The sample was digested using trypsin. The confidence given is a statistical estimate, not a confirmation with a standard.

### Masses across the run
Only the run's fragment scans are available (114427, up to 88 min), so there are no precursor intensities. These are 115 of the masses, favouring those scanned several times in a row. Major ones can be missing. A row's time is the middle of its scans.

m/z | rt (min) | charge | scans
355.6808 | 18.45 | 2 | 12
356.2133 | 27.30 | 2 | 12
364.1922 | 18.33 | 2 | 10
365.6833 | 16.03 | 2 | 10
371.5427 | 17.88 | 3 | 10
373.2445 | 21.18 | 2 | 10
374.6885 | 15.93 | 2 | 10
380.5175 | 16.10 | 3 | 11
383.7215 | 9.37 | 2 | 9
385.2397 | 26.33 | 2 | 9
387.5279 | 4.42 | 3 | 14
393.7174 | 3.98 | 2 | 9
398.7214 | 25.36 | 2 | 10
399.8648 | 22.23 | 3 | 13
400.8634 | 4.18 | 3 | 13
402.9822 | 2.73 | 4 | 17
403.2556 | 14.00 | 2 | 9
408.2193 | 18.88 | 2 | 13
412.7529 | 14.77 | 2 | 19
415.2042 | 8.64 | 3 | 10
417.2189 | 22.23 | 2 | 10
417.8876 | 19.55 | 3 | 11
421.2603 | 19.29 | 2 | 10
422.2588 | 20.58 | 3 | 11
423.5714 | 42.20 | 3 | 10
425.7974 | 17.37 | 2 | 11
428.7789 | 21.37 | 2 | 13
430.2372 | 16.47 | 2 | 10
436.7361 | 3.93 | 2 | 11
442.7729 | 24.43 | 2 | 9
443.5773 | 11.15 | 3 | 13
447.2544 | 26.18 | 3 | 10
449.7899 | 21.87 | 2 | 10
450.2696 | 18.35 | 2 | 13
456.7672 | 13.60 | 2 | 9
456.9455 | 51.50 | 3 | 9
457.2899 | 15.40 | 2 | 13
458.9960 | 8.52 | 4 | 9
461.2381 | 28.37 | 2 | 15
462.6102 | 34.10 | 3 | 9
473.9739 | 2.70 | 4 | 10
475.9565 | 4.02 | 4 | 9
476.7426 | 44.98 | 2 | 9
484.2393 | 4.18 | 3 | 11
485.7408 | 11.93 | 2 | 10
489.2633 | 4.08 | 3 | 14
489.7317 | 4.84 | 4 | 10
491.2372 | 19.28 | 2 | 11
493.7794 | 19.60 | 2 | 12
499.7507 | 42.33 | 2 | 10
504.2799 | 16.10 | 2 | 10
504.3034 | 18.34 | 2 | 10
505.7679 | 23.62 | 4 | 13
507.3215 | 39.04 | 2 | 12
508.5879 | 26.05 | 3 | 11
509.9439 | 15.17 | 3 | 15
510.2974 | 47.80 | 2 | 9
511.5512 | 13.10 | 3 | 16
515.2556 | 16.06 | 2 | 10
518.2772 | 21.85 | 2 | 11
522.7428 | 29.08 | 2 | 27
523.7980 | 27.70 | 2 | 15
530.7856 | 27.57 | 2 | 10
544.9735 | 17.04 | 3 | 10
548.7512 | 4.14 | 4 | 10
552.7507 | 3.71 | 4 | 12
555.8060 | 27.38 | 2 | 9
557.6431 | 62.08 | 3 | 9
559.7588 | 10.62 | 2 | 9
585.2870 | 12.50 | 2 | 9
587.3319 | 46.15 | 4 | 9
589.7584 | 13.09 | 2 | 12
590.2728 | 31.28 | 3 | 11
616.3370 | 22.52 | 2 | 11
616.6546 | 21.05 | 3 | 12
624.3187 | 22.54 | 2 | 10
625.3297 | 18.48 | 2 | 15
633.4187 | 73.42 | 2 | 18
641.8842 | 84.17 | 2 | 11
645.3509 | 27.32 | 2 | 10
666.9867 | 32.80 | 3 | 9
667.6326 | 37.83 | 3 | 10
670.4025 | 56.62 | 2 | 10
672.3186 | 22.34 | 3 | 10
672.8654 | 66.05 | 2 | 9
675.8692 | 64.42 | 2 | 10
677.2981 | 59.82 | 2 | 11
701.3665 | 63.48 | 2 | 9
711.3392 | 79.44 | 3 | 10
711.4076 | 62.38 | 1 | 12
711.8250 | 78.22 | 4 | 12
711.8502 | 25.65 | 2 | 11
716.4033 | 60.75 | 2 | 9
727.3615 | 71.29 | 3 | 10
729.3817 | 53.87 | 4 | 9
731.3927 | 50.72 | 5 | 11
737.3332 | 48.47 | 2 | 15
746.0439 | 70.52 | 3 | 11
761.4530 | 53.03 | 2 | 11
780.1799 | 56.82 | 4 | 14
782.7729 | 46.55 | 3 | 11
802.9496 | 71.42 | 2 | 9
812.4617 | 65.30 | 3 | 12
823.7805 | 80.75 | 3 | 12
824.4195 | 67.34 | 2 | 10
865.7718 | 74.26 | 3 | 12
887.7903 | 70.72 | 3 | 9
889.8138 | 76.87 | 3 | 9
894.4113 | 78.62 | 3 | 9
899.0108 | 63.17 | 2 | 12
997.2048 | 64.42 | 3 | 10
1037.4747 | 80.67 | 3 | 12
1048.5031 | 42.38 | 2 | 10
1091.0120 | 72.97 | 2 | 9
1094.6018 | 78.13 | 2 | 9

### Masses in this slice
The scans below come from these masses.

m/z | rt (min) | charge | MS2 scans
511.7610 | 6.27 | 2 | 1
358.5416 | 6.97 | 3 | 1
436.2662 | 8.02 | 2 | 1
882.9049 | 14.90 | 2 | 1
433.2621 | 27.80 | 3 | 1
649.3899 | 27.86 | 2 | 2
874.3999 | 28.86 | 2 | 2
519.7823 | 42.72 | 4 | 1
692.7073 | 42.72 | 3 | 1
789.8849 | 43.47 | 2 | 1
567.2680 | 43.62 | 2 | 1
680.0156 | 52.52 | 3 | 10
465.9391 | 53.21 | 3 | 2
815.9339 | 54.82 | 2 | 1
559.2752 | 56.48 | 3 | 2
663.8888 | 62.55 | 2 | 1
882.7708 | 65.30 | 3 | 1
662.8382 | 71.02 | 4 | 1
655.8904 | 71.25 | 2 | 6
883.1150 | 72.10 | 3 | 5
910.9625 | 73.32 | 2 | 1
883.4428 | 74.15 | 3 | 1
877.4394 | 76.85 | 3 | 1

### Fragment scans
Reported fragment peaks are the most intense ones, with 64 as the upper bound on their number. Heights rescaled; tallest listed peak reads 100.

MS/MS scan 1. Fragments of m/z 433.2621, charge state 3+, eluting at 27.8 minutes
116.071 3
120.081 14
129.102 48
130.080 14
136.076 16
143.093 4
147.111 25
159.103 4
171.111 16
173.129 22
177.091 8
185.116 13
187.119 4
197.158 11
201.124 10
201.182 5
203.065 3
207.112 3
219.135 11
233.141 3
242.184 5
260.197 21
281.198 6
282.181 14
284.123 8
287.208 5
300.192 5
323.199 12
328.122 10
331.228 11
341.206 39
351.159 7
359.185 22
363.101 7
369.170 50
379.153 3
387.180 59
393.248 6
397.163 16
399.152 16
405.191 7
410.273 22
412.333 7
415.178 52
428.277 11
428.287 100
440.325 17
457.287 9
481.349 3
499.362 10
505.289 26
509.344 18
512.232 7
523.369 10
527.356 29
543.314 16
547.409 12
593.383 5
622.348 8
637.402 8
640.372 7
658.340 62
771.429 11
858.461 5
Assignments:
| m/z | ion |
|---|---|
| 147.111 | y1 |
| 260.197 | y2 |
| 428.287 | y4 |
| 543.314 | y5 |
| 658.340 | y6 |
| 771.429 | y7 |
| 858.461 | y8 |
| 440.325 | b4 |
| 527.356 | b5 |
| 129.102 | y1-H2O |
| 509.344 | b5-H2O |
| 499.362 | a5 |
| 282.181 | PAL internal |
| 284.123 | DPA internal |
| 300.192 | LVS internal |
| 399.152 | DDPA internal |
Peptide: KVLVSLDDPALK, probability 99%

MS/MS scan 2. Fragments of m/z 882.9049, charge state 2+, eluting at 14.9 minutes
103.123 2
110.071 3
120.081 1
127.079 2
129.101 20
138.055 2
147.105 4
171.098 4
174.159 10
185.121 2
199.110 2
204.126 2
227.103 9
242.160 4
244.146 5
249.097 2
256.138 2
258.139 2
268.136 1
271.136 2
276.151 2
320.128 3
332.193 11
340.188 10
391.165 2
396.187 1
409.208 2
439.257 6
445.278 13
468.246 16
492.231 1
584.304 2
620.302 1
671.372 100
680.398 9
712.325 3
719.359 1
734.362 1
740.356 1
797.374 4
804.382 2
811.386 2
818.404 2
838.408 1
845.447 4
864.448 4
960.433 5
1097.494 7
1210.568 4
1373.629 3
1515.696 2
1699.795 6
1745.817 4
Assignments:
| m/z | ion |
|---|---|
| 276.151 | y2 |
| 492.231 | y4 |
| 797.374 | y7 |
| 960.433 | y8 |
| 1097.494 | y9 |
| 1210.568 | y10 |
| 1373.629 | y11 |
| 1515.696 | y13 |
| 320.128 | b3 |
| 391.165 | b4 |
| 804.382 | b7 |
| 129.101 | y1-H2O |
| 110.071 | imm. H |
Peptide: TM[Oxidation]AAYLHYYAASEEK as its M+1 isotope, probability 90%

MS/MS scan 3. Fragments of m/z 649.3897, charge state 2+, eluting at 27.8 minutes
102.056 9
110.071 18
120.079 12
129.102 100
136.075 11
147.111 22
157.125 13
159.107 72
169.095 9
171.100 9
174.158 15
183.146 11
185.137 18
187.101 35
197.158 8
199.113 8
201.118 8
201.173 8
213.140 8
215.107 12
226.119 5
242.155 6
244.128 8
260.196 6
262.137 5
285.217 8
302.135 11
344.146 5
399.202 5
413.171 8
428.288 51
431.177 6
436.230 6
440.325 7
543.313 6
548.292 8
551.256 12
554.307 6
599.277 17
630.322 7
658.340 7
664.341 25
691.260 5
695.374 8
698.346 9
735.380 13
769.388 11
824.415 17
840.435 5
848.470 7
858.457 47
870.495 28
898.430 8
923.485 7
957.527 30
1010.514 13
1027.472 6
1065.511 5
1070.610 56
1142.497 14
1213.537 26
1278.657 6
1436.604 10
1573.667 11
Same neutral mass as scan 1, at another charge and at about the same time. The peaks in common include that scan's b4, y1, y2, y4, y5, y6 and y8.
Assignments:
| m/z | ion |
|---|---|
| 147.111 | y1 |
| 260.196 | y2 |
| 428.288 | y4 |
| 543.313 | y5 |
| 658.340 | y6 |
| 858.457 | y8 |
| 957.527 | y9 |
| 1070.610 | y10 |
| 440.325 | b4 |
| 870.495 | b8 |
| 129.102 | y1-H2O |
| 344.146 | LDD internal |
| 431.177 | SLDD internal |
Peptide: KVLVSLDDPALK, probability 99%

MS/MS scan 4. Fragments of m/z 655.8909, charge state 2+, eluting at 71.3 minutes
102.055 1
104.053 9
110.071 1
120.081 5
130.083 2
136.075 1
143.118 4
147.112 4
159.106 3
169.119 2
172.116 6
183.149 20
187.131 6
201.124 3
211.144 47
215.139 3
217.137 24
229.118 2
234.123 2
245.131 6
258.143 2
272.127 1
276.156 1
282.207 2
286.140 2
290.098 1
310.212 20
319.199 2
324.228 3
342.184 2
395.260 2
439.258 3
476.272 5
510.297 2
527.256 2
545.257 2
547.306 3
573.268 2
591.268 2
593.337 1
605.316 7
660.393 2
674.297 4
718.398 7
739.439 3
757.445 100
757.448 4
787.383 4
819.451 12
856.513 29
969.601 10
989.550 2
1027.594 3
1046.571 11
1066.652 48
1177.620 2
Assignments:
| m/z | ion |
|---|---|
| 147.112 | y1 |
| 319.199 | y3 |
| 547.306 | y5 |
| 660.393 | y6 |
| 757.445 | y7 |
| 856.513 | y8 |
| 969.601 | y9 |
| 1066.652 | y10 |
| 245.131 | b2 |
| 342.184 | b3 |
| 739.439 | y7-H2O |
| 217.137 | a2 |
| 183.149 | LP-CO internal |
| 201.124 | LD-CO internal |
| 211.144 | LP internal |
| 229.118 | LD internal |
| 310.212 | PLV internal |
| 324.228 | LPL internal |
| 439.258 | PLLD internal |
| 104.053 | imm. M |
Peptide: MLPLVPLLDATK, probability 99%

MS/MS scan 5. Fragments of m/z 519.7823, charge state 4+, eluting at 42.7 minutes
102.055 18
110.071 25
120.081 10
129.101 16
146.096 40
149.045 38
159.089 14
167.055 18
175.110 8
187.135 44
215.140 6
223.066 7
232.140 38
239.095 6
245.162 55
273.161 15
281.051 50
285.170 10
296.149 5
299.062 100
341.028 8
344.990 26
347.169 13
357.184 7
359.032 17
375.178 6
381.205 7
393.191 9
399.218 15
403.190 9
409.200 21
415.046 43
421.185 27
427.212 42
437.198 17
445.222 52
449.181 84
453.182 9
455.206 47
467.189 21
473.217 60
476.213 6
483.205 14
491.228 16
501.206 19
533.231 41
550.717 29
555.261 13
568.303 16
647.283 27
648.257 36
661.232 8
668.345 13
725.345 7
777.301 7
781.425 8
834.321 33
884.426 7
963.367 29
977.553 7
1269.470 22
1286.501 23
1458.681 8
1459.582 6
Assignments:
| m/z | ion |
|---|---|
| 555.261 | y5 |
| 668.345 | y6 |
| 781.425 | y7 |
| 977.553 | y9 |
| 568.303 | y15^3+ |
| 215.140 | b2 |
| 102.055 | imm. E |
| 110.071 | imm. H |
Peptide: TITGWITHSTPVLLGHGER as its M+1 isotope, probability 80%

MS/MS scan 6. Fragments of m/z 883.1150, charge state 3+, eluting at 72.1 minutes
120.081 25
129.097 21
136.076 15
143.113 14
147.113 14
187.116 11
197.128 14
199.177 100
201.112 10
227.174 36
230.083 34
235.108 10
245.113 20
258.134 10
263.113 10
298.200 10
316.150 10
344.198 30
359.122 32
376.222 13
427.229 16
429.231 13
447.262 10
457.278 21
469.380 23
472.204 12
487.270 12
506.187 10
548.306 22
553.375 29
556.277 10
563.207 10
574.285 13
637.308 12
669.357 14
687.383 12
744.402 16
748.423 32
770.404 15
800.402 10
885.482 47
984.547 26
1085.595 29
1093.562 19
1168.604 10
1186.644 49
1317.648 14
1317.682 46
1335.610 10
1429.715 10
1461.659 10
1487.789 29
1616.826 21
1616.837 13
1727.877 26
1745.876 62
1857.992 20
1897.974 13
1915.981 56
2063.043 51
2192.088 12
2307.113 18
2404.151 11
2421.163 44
Assignments:
| m/z | ion |
|---|---|
| 147.113 | y1 |
| 376.222 | y3 |
| 447.262 | y4 |
| 548.306 | y5 |
| 748.423 | y7 |
| 885.482 | y8 |
| 984.547 | y9 |
| 1085.595 | y10 |
| 1186.644 | y11 |
| 1317.682 | y12 |
| 1487.789 | y14 |
| 744.402 | y14^2+ |
| 1616.826 | y15 |
| 1745.876 | y16 |
| 1915.981 | y18 |
| 2063.043 | y19 |
| 2192.088 | y20 |
| 2307.113 | y21 |
| 2421.163 | y22 |
| 227.174 | b2 |
| 800.402 | y15-NH3^2+ |
| 1727.877 | y16-H2O |
| 1897.974 | y18-H2O |
| 2404.151 | y22-NH3 |
| 199.177 | a2 |
| 359.122 | NDE internal |
| 472.204 | INDE internal |
| 506.187 | NDEF internal |
| 120.081 | imm. F |
Peptide: IINDEFGIEEGLMTTVHSITATQK, probability 99%

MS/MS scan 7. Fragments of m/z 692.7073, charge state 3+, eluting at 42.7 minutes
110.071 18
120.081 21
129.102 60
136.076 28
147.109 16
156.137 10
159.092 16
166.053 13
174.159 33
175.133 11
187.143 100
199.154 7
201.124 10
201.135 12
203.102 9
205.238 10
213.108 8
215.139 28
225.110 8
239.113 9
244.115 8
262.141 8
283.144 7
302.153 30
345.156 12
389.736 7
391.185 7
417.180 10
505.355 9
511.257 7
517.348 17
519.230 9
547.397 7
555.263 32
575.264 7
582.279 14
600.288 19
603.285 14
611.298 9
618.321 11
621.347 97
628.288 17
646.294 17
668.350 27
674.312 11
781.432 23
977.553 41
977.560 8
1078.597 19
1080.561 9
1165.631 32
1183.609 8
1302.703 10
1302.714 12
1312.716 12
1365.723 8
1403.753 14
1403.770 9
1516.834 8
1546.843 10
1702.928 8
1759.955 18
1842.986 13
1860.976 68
Assignments:
| m/z | ion |
|---|---|
| 555.263 | y5 |
| 668.350 | y6 |
| 781.432 | y7 |
| 977.553 | y9 |
| 1078.597 | y10 |
| 1165.631 | y11 |
| 1302.703 | y12 |
| 1403.753 | y13 |
| 1516.834 | y14 |
| 1702.928 | y15 |
| 1759.955 | y16 |
| 1860.976 | y17 |
| 215.139 | b2 |
| 1842.986 | y17-H2O |
| 1080.561 | b10-H2O |
| 187.143 | a2 |
| 239.113 | TH internal |
| 345.156 | TGW internal |
| 110.071 | imm. H |
| 159.092 | imm. W |
Peptide: TITGWITHSTPVLLGHGER as its M+1 isotope, probability 99%

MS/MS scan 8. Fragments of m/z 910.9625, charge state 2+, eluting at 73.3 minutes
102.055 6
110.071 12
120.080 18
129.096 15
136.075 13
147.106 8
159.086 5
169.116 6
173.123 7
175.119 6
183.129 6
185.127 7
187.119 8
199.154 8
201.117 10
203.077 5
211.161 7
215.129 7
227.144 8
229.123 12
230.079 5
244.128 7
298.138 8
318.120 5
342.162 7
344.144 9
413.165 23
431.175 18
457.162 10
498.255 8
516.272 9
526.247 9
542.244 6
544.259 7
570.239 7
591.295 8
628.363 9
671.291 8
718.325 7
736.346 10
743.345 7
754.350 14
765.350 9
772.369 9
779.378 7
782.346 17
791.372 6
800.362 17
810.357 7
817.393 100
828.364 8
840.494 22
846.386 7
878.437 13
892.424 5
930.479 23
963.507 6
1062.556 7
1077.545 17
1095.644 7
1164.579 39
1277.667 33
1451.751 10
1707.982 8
Assignments:
| m/z | ion |
|---|---|
| 591.295 | y5 |
| 817.393 | y7 |
| 930.479 | y8 |
| 1077.545 | y9 |
| 1164.579 | y10 |
| 1277.667 | y11 |
| 229.123 | b2 |
| 344.144 | b3 |
| 431.175 | b4 |
| 544.259 | b5 |
| 800.362 | y7-NH3 |
| 413.165 | b4-H2O |
| 526.247 | b5-H2O |
| 570.239 | PEDDL internal |
| 671.291 | PEDDLT internal |
| 102.055 | imm. E |
| 120.080 | imm. F |
Peptide: LDDSILSFIPEDDLTK, probability 99%

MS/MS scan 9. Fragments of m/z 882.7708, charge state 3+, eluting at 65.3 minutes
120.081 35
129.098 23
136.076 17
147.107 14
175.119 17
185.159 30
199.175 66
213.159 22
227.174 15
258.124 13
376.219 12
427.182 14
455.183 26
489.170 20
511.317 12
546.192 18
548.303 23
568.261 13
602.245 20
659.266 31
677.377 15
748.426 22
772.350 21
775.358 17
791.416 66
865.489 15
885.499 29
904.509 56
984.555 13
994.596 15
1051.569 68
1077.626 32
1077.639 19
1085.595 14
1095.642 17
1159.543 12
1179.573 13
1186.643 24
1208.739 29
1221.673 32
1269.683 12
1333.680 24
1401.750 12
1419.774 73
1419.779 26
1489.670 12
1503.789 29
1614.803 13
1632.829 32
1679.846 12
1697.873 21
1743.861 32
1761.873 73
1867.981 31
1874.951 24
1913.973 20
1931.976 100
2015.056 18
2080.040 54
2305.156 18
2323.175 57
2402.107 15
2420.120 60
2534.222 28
Relative to scan 6, the neutral mass is about 1.03 Da lighter. Shared peaks include scan 6's b2, y3, y5, y7, y9, y10 and y11. Shifted by that mass: scan 6's y22 to 2420.120.
Assignments:
| m/z | ion |
|---|---|
| 376.219 | y3 |
| 548.303 | y5 |
| 748.426 | y7 |
| 984.555 | y9 |
| 1085.595 | y10 |
| 1186.643 | y11 |
| 1333.680 | y12 |
| 1503.789 | y14 |
| 1632.829 | y15 |
| 1761.873 | y16 |
| 1874.951 | y17 |
| 1931.976 | y18 |
| 2420.120 | y22 |
| 227.174 | b2 |
| 568.261 | b5 |
| 772.350 | b7 |
| 1269.683 | y12-CH4SO |
| 1614.803 | y15-H2O |
| 1697.873 | y16-CH4SO |
| 1743.861 | y16-H2O |
| 1867.981 | y18-CH4SO |
| 1913.973 | y18-H2O |
| 2015.056 | y19-CH4SO |
| 2402.107 | y22-H2O |
| 120.081 | imm. F |
Peptide: IIN[Ammonia-loss]DEFGIEEGLM[Oxidation]TTVHSITATQK, probability 70%

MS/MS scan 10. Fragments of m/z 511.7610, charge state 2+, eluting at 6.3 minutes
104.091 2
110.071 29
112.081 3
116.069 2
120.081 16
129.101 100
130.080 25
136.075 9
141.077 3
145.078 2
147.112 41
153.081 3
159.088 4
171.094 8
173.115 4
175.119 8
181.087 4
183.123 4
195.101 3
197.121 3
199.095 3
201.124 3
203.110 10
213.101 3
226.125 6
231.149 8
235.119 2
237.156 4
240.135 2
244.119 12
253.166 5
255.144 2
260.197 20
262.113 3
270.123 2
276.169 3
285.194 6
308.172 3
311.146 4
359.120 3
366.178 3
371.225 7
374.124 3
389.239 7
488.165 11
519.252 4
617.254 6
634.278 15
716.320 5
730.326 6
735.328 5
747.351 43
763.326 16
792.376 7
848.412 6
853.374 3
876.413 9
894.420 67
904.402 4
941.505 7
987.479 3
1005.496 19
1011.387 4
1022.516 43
Assignments:
| m/z | ion |
|---|---|
| 147.112 | y1 |
| 260.197 | y2 |
| 389.239 | y3 |
| 747.351 | y6 |
| 894.420 | y7 |
| 276.169 | b2 |
| 519.252 | b4 |
| 634.278 | b5 |
| 763.326 | b6 |
| 876.413 | b7 |
| 129.101 | y1-H2O |
| 371.225 | y3-H2O |
| 244.119 | y4-NH3^2+ |
| 730.326 | y6-NH3 |
| 617.254 | b5-NH3 |
| 735.328 | a6 |
| 848.412 | a7 |
| 1022.516 | parent |
| 359.120 | NED internal |
| 488.165 | NEDE internal |
| 120.081 | imm. F |
Peptide: KFNEDELK, probability 99%

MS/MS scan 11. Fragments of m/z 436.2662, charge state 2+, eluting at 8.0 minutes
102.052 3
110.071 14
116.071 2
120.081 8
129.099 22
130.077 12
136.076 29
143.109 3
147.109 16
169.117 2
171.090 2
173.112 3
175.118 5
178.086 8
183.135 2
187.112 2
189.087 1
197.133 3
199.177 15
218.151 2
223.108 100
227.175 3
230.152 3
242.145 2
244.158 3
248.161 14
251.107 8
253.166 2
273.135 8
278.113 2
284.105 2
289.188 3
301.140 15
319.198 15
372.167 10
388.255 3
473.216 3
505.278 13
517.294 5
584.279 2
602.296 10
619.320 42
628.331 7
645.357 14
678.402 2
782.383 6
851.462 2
Assignments:
| m/z | ion |
|---|---|
| 218.151 | y2 |
| 289.188 | y3 |
| 388.255 | y4 |
| 517.294 | y5 |
| 645.357 | y6 |
| 227.175 | b2 |
| 628.331 | y6-NH3 |
| 199.177 | a2 |
Peptide: LLQEVAAK, probability 90%

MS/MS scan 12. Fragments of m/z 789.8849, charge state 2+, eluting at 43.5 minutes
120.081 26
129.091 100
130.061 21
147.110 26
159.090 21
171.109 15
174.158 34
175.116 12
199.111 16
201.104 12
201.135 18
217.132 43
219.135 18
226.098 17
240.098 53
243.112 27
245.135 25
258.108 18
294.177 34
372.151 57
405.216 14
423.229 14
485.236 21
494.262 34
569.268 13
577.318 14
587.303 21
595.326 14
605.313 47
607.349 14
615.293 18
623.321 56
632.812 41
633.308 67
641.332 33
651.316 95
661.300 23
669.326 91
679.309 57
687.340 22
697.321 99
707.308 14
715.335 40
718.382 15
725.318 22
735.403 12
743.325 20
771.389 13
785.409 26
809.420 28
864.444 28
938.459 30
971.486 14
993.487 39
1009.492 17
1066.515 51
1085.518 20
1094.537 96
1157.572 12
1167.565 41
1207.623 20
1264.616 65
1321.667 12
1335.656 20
Assignments:
| m/z | ion |
|---|---|
| 294.177 | y2 |
| 423.229 | y3 |
| 494.262 | y4 |
| 607.349 | y5 |
| 735.403 | y6 |
| 864.444 | y7 |
| 993.487 | y8 |
| 1094.537 | y9 |
| 1207.623 | y10 |
| 1321.667 | y11 |
| 258.108 | b2 |
| 372.151 | b3 |
| 485.236 | b4 |
| 715.335 | b6 |
| 1085.518 | b9 |
| 405.216 | y3-H2O |
| 718.382 | y6-NH3 |
| 240.098 | b2-H2O |
| 569.268 | b5-NH3 |
| 697.321 | b6-H2O |
| 120.081 | imm. F |
Peptide: [Acetyl]-SQNLTEEQIAEFK, probability 99%

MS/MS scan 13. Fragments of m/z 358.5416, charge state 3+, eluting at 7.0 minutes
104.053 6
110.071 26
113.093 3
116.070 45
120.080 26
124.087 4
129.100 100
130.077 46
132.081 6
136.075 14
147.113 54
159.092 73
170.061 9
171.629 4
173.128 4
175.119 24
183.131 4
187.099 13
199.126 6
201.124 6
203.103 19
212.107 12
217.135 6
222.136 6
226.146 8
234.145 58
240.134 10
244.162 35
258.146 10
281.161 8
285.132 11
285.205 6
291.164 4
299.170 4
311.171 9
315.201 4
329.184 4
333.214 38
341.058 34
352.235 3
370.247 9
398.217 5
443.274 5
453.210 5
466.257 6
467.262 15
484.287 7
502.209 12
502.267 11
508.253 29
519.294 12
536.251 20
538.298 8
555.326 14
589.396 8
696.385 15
Assignments:
| m/z | ion |
|---|---|
| 147.113 | y1 |
| 234.145 | y2 |
| 333.214 | y3 |
| 519.294 | y4 |
| 370.247 | b3 |
| 484.287 | b4 |
| 555.326 | b5 |
| 315.201 | y3-H2O |
| 502.267 | y4-NH3 |
| 240.134 | b2-NH3 |
| 120.080 | b2-H2O^2+ |
| 352.235 | b3-H2O |
| 467.262 | b4-NH3 |
| 538.298 | b5-NH3 |
| 299.170 | INA internal |
| 159.092 | imm. W |
Peptide: KQINAWVSK, probability 99%

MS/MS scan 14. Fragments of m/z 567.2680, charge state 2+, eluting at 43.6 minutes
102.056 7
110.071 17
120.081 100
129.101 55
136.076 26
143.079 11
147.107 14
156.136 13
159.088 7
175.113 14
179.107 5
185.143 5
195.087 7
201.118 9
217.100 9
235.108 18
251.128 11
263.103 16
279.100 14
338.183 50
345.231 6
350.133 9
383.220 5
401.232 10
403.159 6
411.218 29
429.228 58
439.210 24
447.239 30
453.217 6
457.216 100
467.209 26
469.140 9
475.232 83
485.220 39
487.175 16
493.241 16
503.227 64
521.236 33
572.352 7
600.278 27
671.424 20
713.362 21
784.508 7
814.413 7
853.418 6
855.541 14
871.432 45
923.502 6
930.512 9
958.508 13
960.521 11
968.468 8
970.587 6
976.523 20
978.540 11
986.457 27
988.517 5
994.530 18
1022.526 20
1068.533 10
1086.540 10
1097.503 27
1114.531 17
Assignments:
| m/z | ion |
|---|---|
| 338.183 | y2 |
| 600.278 | y4 |
| 713.362 | y5 |
| 814.413 | y6 |
| 871.432 | y7 |
| 986.457 | y8 |
| 263.103 | b2 |
| 853.418 | y7-H2O |
| 485.220 | y8-NH3^2+ |
| 403.159 | b4-H2O |
| 235.108 | a2 |
| 120.081 | imm. F |
| 136.076 | imm. Y |
Peptide: FDGTIFDYR, probability 99%

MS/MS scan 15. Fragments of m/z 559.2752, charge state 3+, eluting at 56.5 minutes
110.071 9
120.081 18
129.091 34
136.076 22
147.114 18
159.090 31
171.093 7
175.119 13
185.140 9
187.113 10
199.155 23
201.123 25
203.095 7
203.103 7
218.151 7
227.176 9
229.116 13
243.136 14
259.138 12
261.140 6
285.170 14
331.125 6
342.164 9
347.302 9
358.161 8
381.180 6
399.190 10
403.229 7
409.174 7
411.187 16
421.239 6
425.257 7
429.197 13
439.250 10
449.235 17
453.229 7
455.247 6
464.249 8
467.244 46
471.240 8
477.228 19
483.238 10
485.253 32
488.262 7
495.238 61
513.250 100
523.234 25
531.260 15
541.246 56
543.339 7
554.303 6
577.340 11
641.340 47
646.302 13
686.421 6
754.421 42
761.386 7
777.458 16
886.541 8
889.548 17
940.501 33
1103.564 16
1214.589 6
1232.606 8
Assignments:
| m/z | ion |
|---|---|
| 175.119 | y1 |
| 425.257 | y3 |
| 554.303 | y4 |
| 641.340 | y5 |
| 754.421 | y6 |
| 940.501 | y7 |
| 1103.564 | y8 |
| 1232.606 | y9 |
| 449.235 | y10^3+ |
| 331.125 | b3 |
| 1214.589 | y9-H2O |
| 358.161 | DLE internal |
| 110.071 | imm. H |
| 136.076 | imm. Y |
| 159.090 | imm. W |
Peptide: TNDLEYWLSEHLR, probability 99%

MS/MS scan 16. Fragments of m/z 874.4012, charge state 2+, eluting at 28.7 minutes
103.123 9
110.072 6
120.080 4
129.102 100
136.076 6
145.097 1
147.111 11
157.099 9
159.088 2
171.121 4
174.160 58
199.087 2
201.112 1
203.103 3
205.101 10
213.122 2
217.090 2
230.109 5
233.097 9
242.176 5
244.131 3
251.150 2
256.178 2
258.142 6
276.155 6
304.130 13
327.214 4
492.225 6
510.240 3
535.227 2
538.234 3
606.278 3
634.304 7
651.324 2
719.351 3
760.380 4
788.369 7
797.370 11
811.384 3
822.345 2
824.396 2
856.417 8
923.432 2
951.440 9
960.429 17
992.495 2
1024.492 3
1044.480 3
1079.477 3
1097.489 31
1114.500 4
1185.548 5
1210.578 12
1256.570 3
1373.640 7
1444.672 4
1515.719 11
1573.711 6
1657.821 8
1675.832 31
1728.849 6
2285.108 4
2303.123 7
Assignments:
| m/z | ion |
|---|---|
| 147.111 | y1 |
| 276.155 | y2 |
| 492.225 | y4 |
| 634.304 | y6 |
| 797.370 | y7 |
| 960.429 | y8 |
| 1097.489 | y9 |
| 1210.578 | y10 |
| 1373.640 | y11 |
| 1444.672 | y12 |
| 1515.719 | y13 |
| 233.097 | b2 |
| 304.130 | b3 |
| 538.234 | b5 |
| 651.324 | b6 |
| 788.369 | b7 |
| 951.440 | b8 |
| 1114.500 | b9 |
| 1185.548 | b10 |
| 1256.570 | b11 |
| 129.102 | y1-H2O |
| 258.142 | y2-H2O |
| 1079.477 | y9-H2O |
| 205.101 | a2 |
| 510.240 | a5 |
| 760.380 | a7 |
| 535.227 | HYYA internal |
| 110.072 | imm. H |
| 136.076 | imm. Y |
Peptide: TMAAYLHYYAASEEK, probability 99%

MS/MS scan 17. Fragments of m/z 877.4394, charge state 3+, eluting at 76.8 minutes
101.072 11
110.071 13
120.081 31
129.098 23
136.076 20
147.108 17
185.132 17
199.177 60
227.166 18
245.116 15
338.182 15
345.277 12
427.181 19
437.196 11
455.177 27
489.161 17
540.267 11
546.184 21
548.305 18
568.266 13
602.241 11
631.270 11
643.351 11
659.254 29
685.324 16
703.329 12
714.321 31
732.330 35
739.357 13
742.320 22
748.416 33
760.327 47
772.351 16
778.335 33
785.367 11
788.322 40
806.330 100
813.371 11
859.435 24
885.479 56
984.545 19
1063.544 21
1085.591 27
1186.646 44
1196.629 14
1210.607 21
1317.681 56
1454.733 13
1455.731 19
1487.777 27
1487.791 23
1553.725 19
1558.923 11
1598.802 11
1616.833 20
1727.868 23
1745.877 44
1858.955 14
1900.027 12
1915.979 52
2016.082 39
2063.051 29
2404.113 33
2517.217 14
Against scan 6, the neutral mass is about 17.03 Da lighter. Recurring here: that scan's y10, y11, y12, y14, y15, y16, y18 and y19. Moved by the same mass: that scan's y22 to 2404.113.
Assignments:
| m/z | ion |
|---|---|
| 548.305 | y5 |
| 748.416 | y7 |
| 885.479 | y8 |
| 984.545 | y9 |
| 1085.591 | y10 |
| 1186.646 | y11 |
| 1317.681 | y12 |
| 1487.791 | y14 |
| 1616.833 | y15 |
| 1745.877 | y16 |
| 1858.955 | y17 |
| 1915.979 | y18 |
| 2063.051 | y19 |
| 2404.113 | y22 |
| 2517.217 | y23 |
| 568.266 | b5 |
| 772.351 | b7 |
| 1727.868 | y16-H2O |
| 199.177 | a2 |
| 540.267 | a5 |
| 338.182 | TVH internal |
| 455.177 | IN[Ammonia-loss]DE internal |
| 489.161 | N[Ammonia-loss]DEF internal |
| 101.072 | imm. Q |
| 110.071 | imm. H |
| 120.081 | imm. F |
Peptide: IIN[Ammonia-loss]DEFGIEEGLMTTVHSITATQK, probability 70%

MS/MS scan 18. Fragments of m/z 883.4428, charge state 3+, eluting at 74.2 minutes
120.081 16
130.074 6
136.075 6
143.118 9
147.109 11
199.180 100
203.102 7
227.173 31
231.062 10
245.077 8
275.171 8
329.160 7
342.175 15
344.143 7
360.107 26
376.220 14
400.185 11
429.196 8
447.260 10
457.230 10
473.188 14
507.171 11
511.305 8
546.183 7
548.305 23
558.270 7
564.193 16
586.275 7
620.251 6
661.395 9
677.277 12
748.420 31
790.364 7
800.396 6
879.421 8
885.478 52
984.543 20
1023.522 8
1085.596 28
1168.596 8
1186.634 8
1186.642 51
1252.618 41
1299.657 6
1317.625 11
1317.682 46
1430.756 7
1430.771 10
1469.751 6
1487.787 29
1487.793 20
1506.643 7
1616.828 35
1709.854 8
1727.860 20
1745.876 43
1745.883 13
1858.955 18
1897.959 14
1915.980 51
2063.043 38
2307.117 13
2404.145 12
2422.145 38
Relative to scan 6, the neutral mass is about 0.98 Da heavier. Recurring here: that scan's y11, y12, y14, y15, y16, y18, y19 and y21. Moved by the same mass: that scan's y22 to 2422.145.
Assignments:
| m/z | ion |
|---|---|
| 275.171 | y2 |
| 376.220 | y3 |
| 447.260 | y4 |
| 548.305 | y5 |
| 661.395 | y6 |
| 748.420 | y7 |
| 885.478 | y8 |
| 984.543 | y9 |
| 1085.596 | y10 |
| 1186.642 | y11 |
| 1317.682 | y12 |
| 1430.771 | y13 |
| 1487.787 | y14 |
| 1616.828 | y15 |
| 1745.876 | y16 |
| 1858.955 | y17 |
| 1915.980 | y18 |
| 2063.043 | y19 |
| 2307.117 | y21 |
| 2422.145 | y22 |
| 227.173 | b2 |
| 457.230 | b4 |
| 586.275 | b5 |
| 790.364 | b7 |
| 1727.860 | y16-H2O |
| 1897.959 | y18-H2O |
| 1023.522 | y19-NH3^2+ |
| 2404.145 | y22-H2O |
| 199.180 | a2 |
| 203.102 | TT internal |
| 231.062 | N[Deamidated]D internal |
| 245.077 | DE internal |
| 344.143 | IN[Deamidated]D internal |
| 360.107 | N[Deamidated]DE internal |
| 429.196 | GIEE internal |
| 473.188 | IN[Deamidated]DE internal |
| 507.171 | N[Deamidated]DEF internal |
| 120.081 | imm. F |
Peptide: IIN[Deamidated]DEFGIEEGLMTTVHSITATQK, probability 98%

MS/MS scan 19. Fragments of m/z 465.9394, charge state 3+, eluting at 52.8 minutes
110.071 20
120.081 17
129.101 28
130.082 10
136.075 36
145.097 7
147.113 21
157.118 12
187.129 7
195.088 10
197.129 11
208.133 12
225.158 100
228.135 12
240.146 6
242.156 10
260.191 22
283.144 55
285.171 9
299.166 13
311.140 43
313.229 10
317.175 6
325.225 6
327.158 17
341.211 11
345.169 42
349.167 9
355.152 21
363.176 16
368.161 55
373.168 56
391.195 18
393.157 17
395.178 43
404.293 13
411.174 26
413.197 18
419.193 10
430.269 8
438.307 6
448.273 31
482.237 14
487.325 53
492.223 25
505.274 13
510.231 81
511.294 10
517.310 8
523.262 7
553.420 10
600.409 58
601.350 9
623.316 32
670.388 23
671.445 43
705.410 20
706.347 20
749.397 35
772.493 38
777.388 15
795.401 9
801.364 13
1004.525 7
Assignments: none
Peptide: no peptide assigned

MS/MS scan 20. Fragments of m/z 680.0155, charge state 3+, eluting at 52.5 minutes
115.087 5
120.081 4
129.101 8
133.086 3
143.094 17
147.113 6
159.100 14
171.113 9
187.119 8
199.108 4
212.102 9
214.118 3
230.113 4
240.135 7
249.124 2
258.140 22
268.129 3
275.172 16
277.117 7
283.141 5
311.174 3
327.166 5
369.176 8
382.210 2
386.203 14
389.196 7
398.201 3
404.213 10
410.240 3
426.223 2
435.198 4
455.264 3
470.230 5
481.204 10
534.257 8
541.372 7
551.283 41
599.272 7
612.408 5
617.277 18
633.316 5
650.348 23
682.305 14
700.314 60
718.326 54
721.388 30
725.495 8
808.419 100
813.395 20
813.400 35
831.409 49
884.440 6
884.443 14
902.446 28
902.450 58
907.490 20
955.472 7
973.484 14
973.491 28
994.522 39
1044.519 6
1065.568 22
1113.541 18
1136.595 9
Assignments:
| m/z | ion |
|---|---|
| 147.113 | y1 |
| 275.172 | y2 |
| 404.213 | y3 |
| 551.283 | y4 |
| 650.348 | y5 |
| 721.388 | y6 |
| 808.419 | y7 |
| 907.490 | y8 |
| 994.522 | y9 |
| 1136.595 | y11 |
| 199.108 | b2 |
| 617.277 | b6 |
| 718.326 | b7 |
| 831.409 | b8 |
| 902.446 | b9 |
| 973.484 | b10 |
| 1044.519 | b11 |
| 129.101 | y1-H2O |
| 386.203 | y3-H2O |
| 534.257 | y4-NH3 |
| 268.129 | b3-H2O |
| 369.176 | b4-H2O |
| 470.230 | b5-H2O |
| 599.272 | b6-H2O |
| 700.314 | b7-H2O |
| 813.400 | b8-H2O |
| 884.440 | b9-H2O |
| 955.472 | b10-H2O |
| 1113.541 | b12-H2O |
| 171.113 | a2 |
| 212.102 | AAS-H2O internal |
| 214.118 | AAA internal |
| 230.113 | AAS internal |
| 249.124 | FE-CO internal |
| 277.117 | FE internal |
| 120.081 | imm. F |
Peptide: PTSTTETIAAASVSAVFEQK, probability 99%

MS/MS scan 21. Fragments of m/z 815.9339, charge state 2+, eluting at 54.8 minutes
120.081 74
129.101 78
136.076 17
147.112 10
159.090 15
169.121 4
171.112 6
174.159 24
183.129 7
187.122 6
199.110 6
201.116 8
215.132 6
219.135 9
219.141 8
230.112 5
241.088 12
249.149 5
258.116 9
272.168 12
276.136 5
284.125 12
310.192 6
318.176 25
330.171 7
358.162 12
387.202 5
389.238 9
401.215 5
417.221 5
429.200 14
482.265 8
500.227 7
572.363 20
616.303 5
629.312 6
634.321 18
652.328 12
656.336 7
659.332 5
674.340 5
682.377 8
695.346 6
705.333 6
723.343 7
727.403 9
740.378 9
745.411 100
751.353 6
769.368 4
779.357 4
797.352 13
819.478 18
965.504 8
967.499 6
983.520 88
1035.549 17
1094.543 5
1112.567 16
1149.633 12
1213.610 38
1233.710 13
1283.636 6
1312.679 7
Assignments:
| m/z | ion |
|---|---|
| 147.112 | y1 |
| 482.265 | y4 |
| 682.377 | y6 |
| 983.520 | y9 |
| 1112.567 | y10 |
| 1213.610 | y11 |
| 1312.679 | y12 |
| 171.112 | b2 |
| 318.176 | b3 |
| 129.101 | y1-H2O |
| 965.504 | y9-H2O |
| 1094.543 | y10-H2O |
| 284.125 | EPG internal |
| 120.081 | imm. F |
| 136.076 | imm. Y |
Peptide: LGFVTEPGFSLATYK as its M+1 isotope, probability 99%

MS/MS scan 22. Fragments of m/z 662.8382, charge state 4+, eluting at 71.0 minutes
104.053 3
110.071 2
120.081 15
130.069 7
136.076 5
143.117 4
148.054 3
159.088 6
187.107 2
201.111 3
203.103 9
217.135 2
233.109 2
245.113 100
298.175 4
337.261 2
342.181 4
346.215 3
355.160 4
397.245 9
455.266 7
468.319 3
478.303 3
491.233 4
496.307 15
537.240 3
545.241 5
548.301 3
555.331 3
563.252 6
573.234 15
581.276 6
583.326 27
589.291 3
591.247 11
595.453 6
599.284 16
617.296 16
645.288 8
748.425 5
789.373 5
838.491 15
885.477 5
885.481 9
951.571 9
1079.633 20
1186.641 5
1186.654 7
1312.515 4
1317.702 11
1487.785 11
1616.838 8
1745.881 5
Assignments:
| m/z | ion |
|---|---|
| 548.301 | y5 |
| 748.425 | y7 |
| 885.477 | y8 |
| 1186.641 | y11 |
| 1317.702 | y12 |
| 1487.785 | y14 |
| 1616.838 | y15 |
| 1745.881 | y16 |
| 789.373 | b7 |
| 104.053 | imm. M |
| 110.071 | imm. H |
| 120.081 | imm. F |
Peptide: IINDEFGIEEGLMTTVHSITATQK as its M+1 isotope, probability 45%; alternatively VIDEQFGIEEGLMTTVHSLTATQK as its M+1 isotope, probability 40%

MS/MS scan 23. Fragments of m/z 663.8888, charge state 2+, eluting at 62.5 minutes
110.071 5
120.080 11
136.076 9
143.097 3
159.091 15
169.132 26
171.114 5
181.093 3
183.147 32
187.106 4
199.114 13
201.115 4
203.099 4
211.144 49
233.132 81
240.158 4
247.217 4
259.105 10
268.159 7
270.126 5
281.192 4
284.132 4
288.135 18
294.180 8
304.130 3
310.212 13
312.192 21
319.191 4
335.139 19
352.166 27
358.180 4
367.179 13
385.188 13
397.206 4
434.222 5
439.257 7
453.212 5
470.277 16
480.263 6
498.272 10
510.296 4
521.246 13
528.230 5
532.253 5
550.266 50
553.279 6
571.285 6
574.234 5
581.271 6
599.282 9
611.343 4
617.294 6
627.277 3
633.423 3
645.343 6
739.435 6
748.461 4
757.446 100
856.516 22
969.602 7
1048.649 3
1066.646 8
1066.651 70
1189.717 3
Against scan 4, this peptide measures about 16.00 Da heavier. The peaks in common include scan 4's y7, y8, y9 and y10. Shifted by that mass: scan 4's b3 to 358.180.
Assignments:
| m/z | ion |
|---|---|
| 434.222 | y4 |
| 757.446 | y7 |
| 856.516 | y8 |
| 969.602 | y9 |
| 1066.651 | y10 |
| 358.180 | b3 |
| 739.435 | y7-H2O |
| 1048.649 | y10-H2O |
| 294.180 | b3-CH4SO |
| 233.132 | a2 |
| 310.212 | PLV internal |
| 439.257 | PLLD internal |
| 510.296 | PLLDA internal |
| 611.343 | PLLDAT internal |
Peptide: M[Oxidation]LPLVPLLDATK, probability 90%

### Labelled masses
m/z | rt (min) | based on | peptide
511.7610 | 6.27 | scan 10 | KFNEDELK
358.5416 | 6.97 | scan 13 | KQINAWVSK
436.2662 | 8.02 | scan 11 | LLQEVAAK
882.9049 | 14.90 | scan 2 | TM[Oxidation]AAYLHYYAASEEK as its M+1 isotope
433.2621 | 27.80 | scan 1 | KVLVSLDDPALK
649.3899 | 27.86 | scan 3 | KVLVSLDDPALK
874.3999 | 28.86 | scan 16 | TMAAYLHYYAASEEK
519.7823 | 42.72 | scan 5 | TITGWITHSTPVLLGHGER as its M+1 isotope (uncertain)
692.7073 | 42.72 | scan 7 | TITGWITHSTPVLLGHGER as its M+1 isotope
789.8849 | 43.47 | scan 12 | [Acetyl]-SQNLTEEQIAEFK
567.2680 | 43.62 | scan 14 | FDGTIFDYR
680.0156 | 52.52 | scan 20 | PTSTTETIAAASVSAVFEQK
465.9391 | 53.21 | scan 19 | unknown
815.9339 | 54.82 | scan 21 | LGFVTEPGFSLATYK as its M+1 isotope
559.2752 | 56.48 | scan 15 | TNDLEYWLSEHLR
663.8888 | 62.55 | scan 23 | M[Oxidation]LPLVPLLDATK
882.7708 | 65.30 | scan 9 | IIN[Ammonia-loss]DEFGIEEGLM[Oxidation]TTVHSITATQK (uncertain)
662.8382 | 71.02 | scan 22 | IINDEFGIEEGLMTTVHSITATQK as its M+1 isotope (only a guess)
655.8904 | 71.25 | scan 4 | MLPLVPLLDATK
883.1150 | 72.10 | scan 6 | IINDEFGIEEGLMTTVHSITATQK
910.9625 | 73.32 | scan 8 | LDDSILSFIPEDDLTK
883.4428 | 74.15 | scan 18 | IIN[Deamidated]DEFGIEEGLMTTVHSITATQK
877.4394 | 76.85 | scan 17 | IIN[Ammonia-loss]DEFGIEEGLMTTVHSITATQK (uncertain)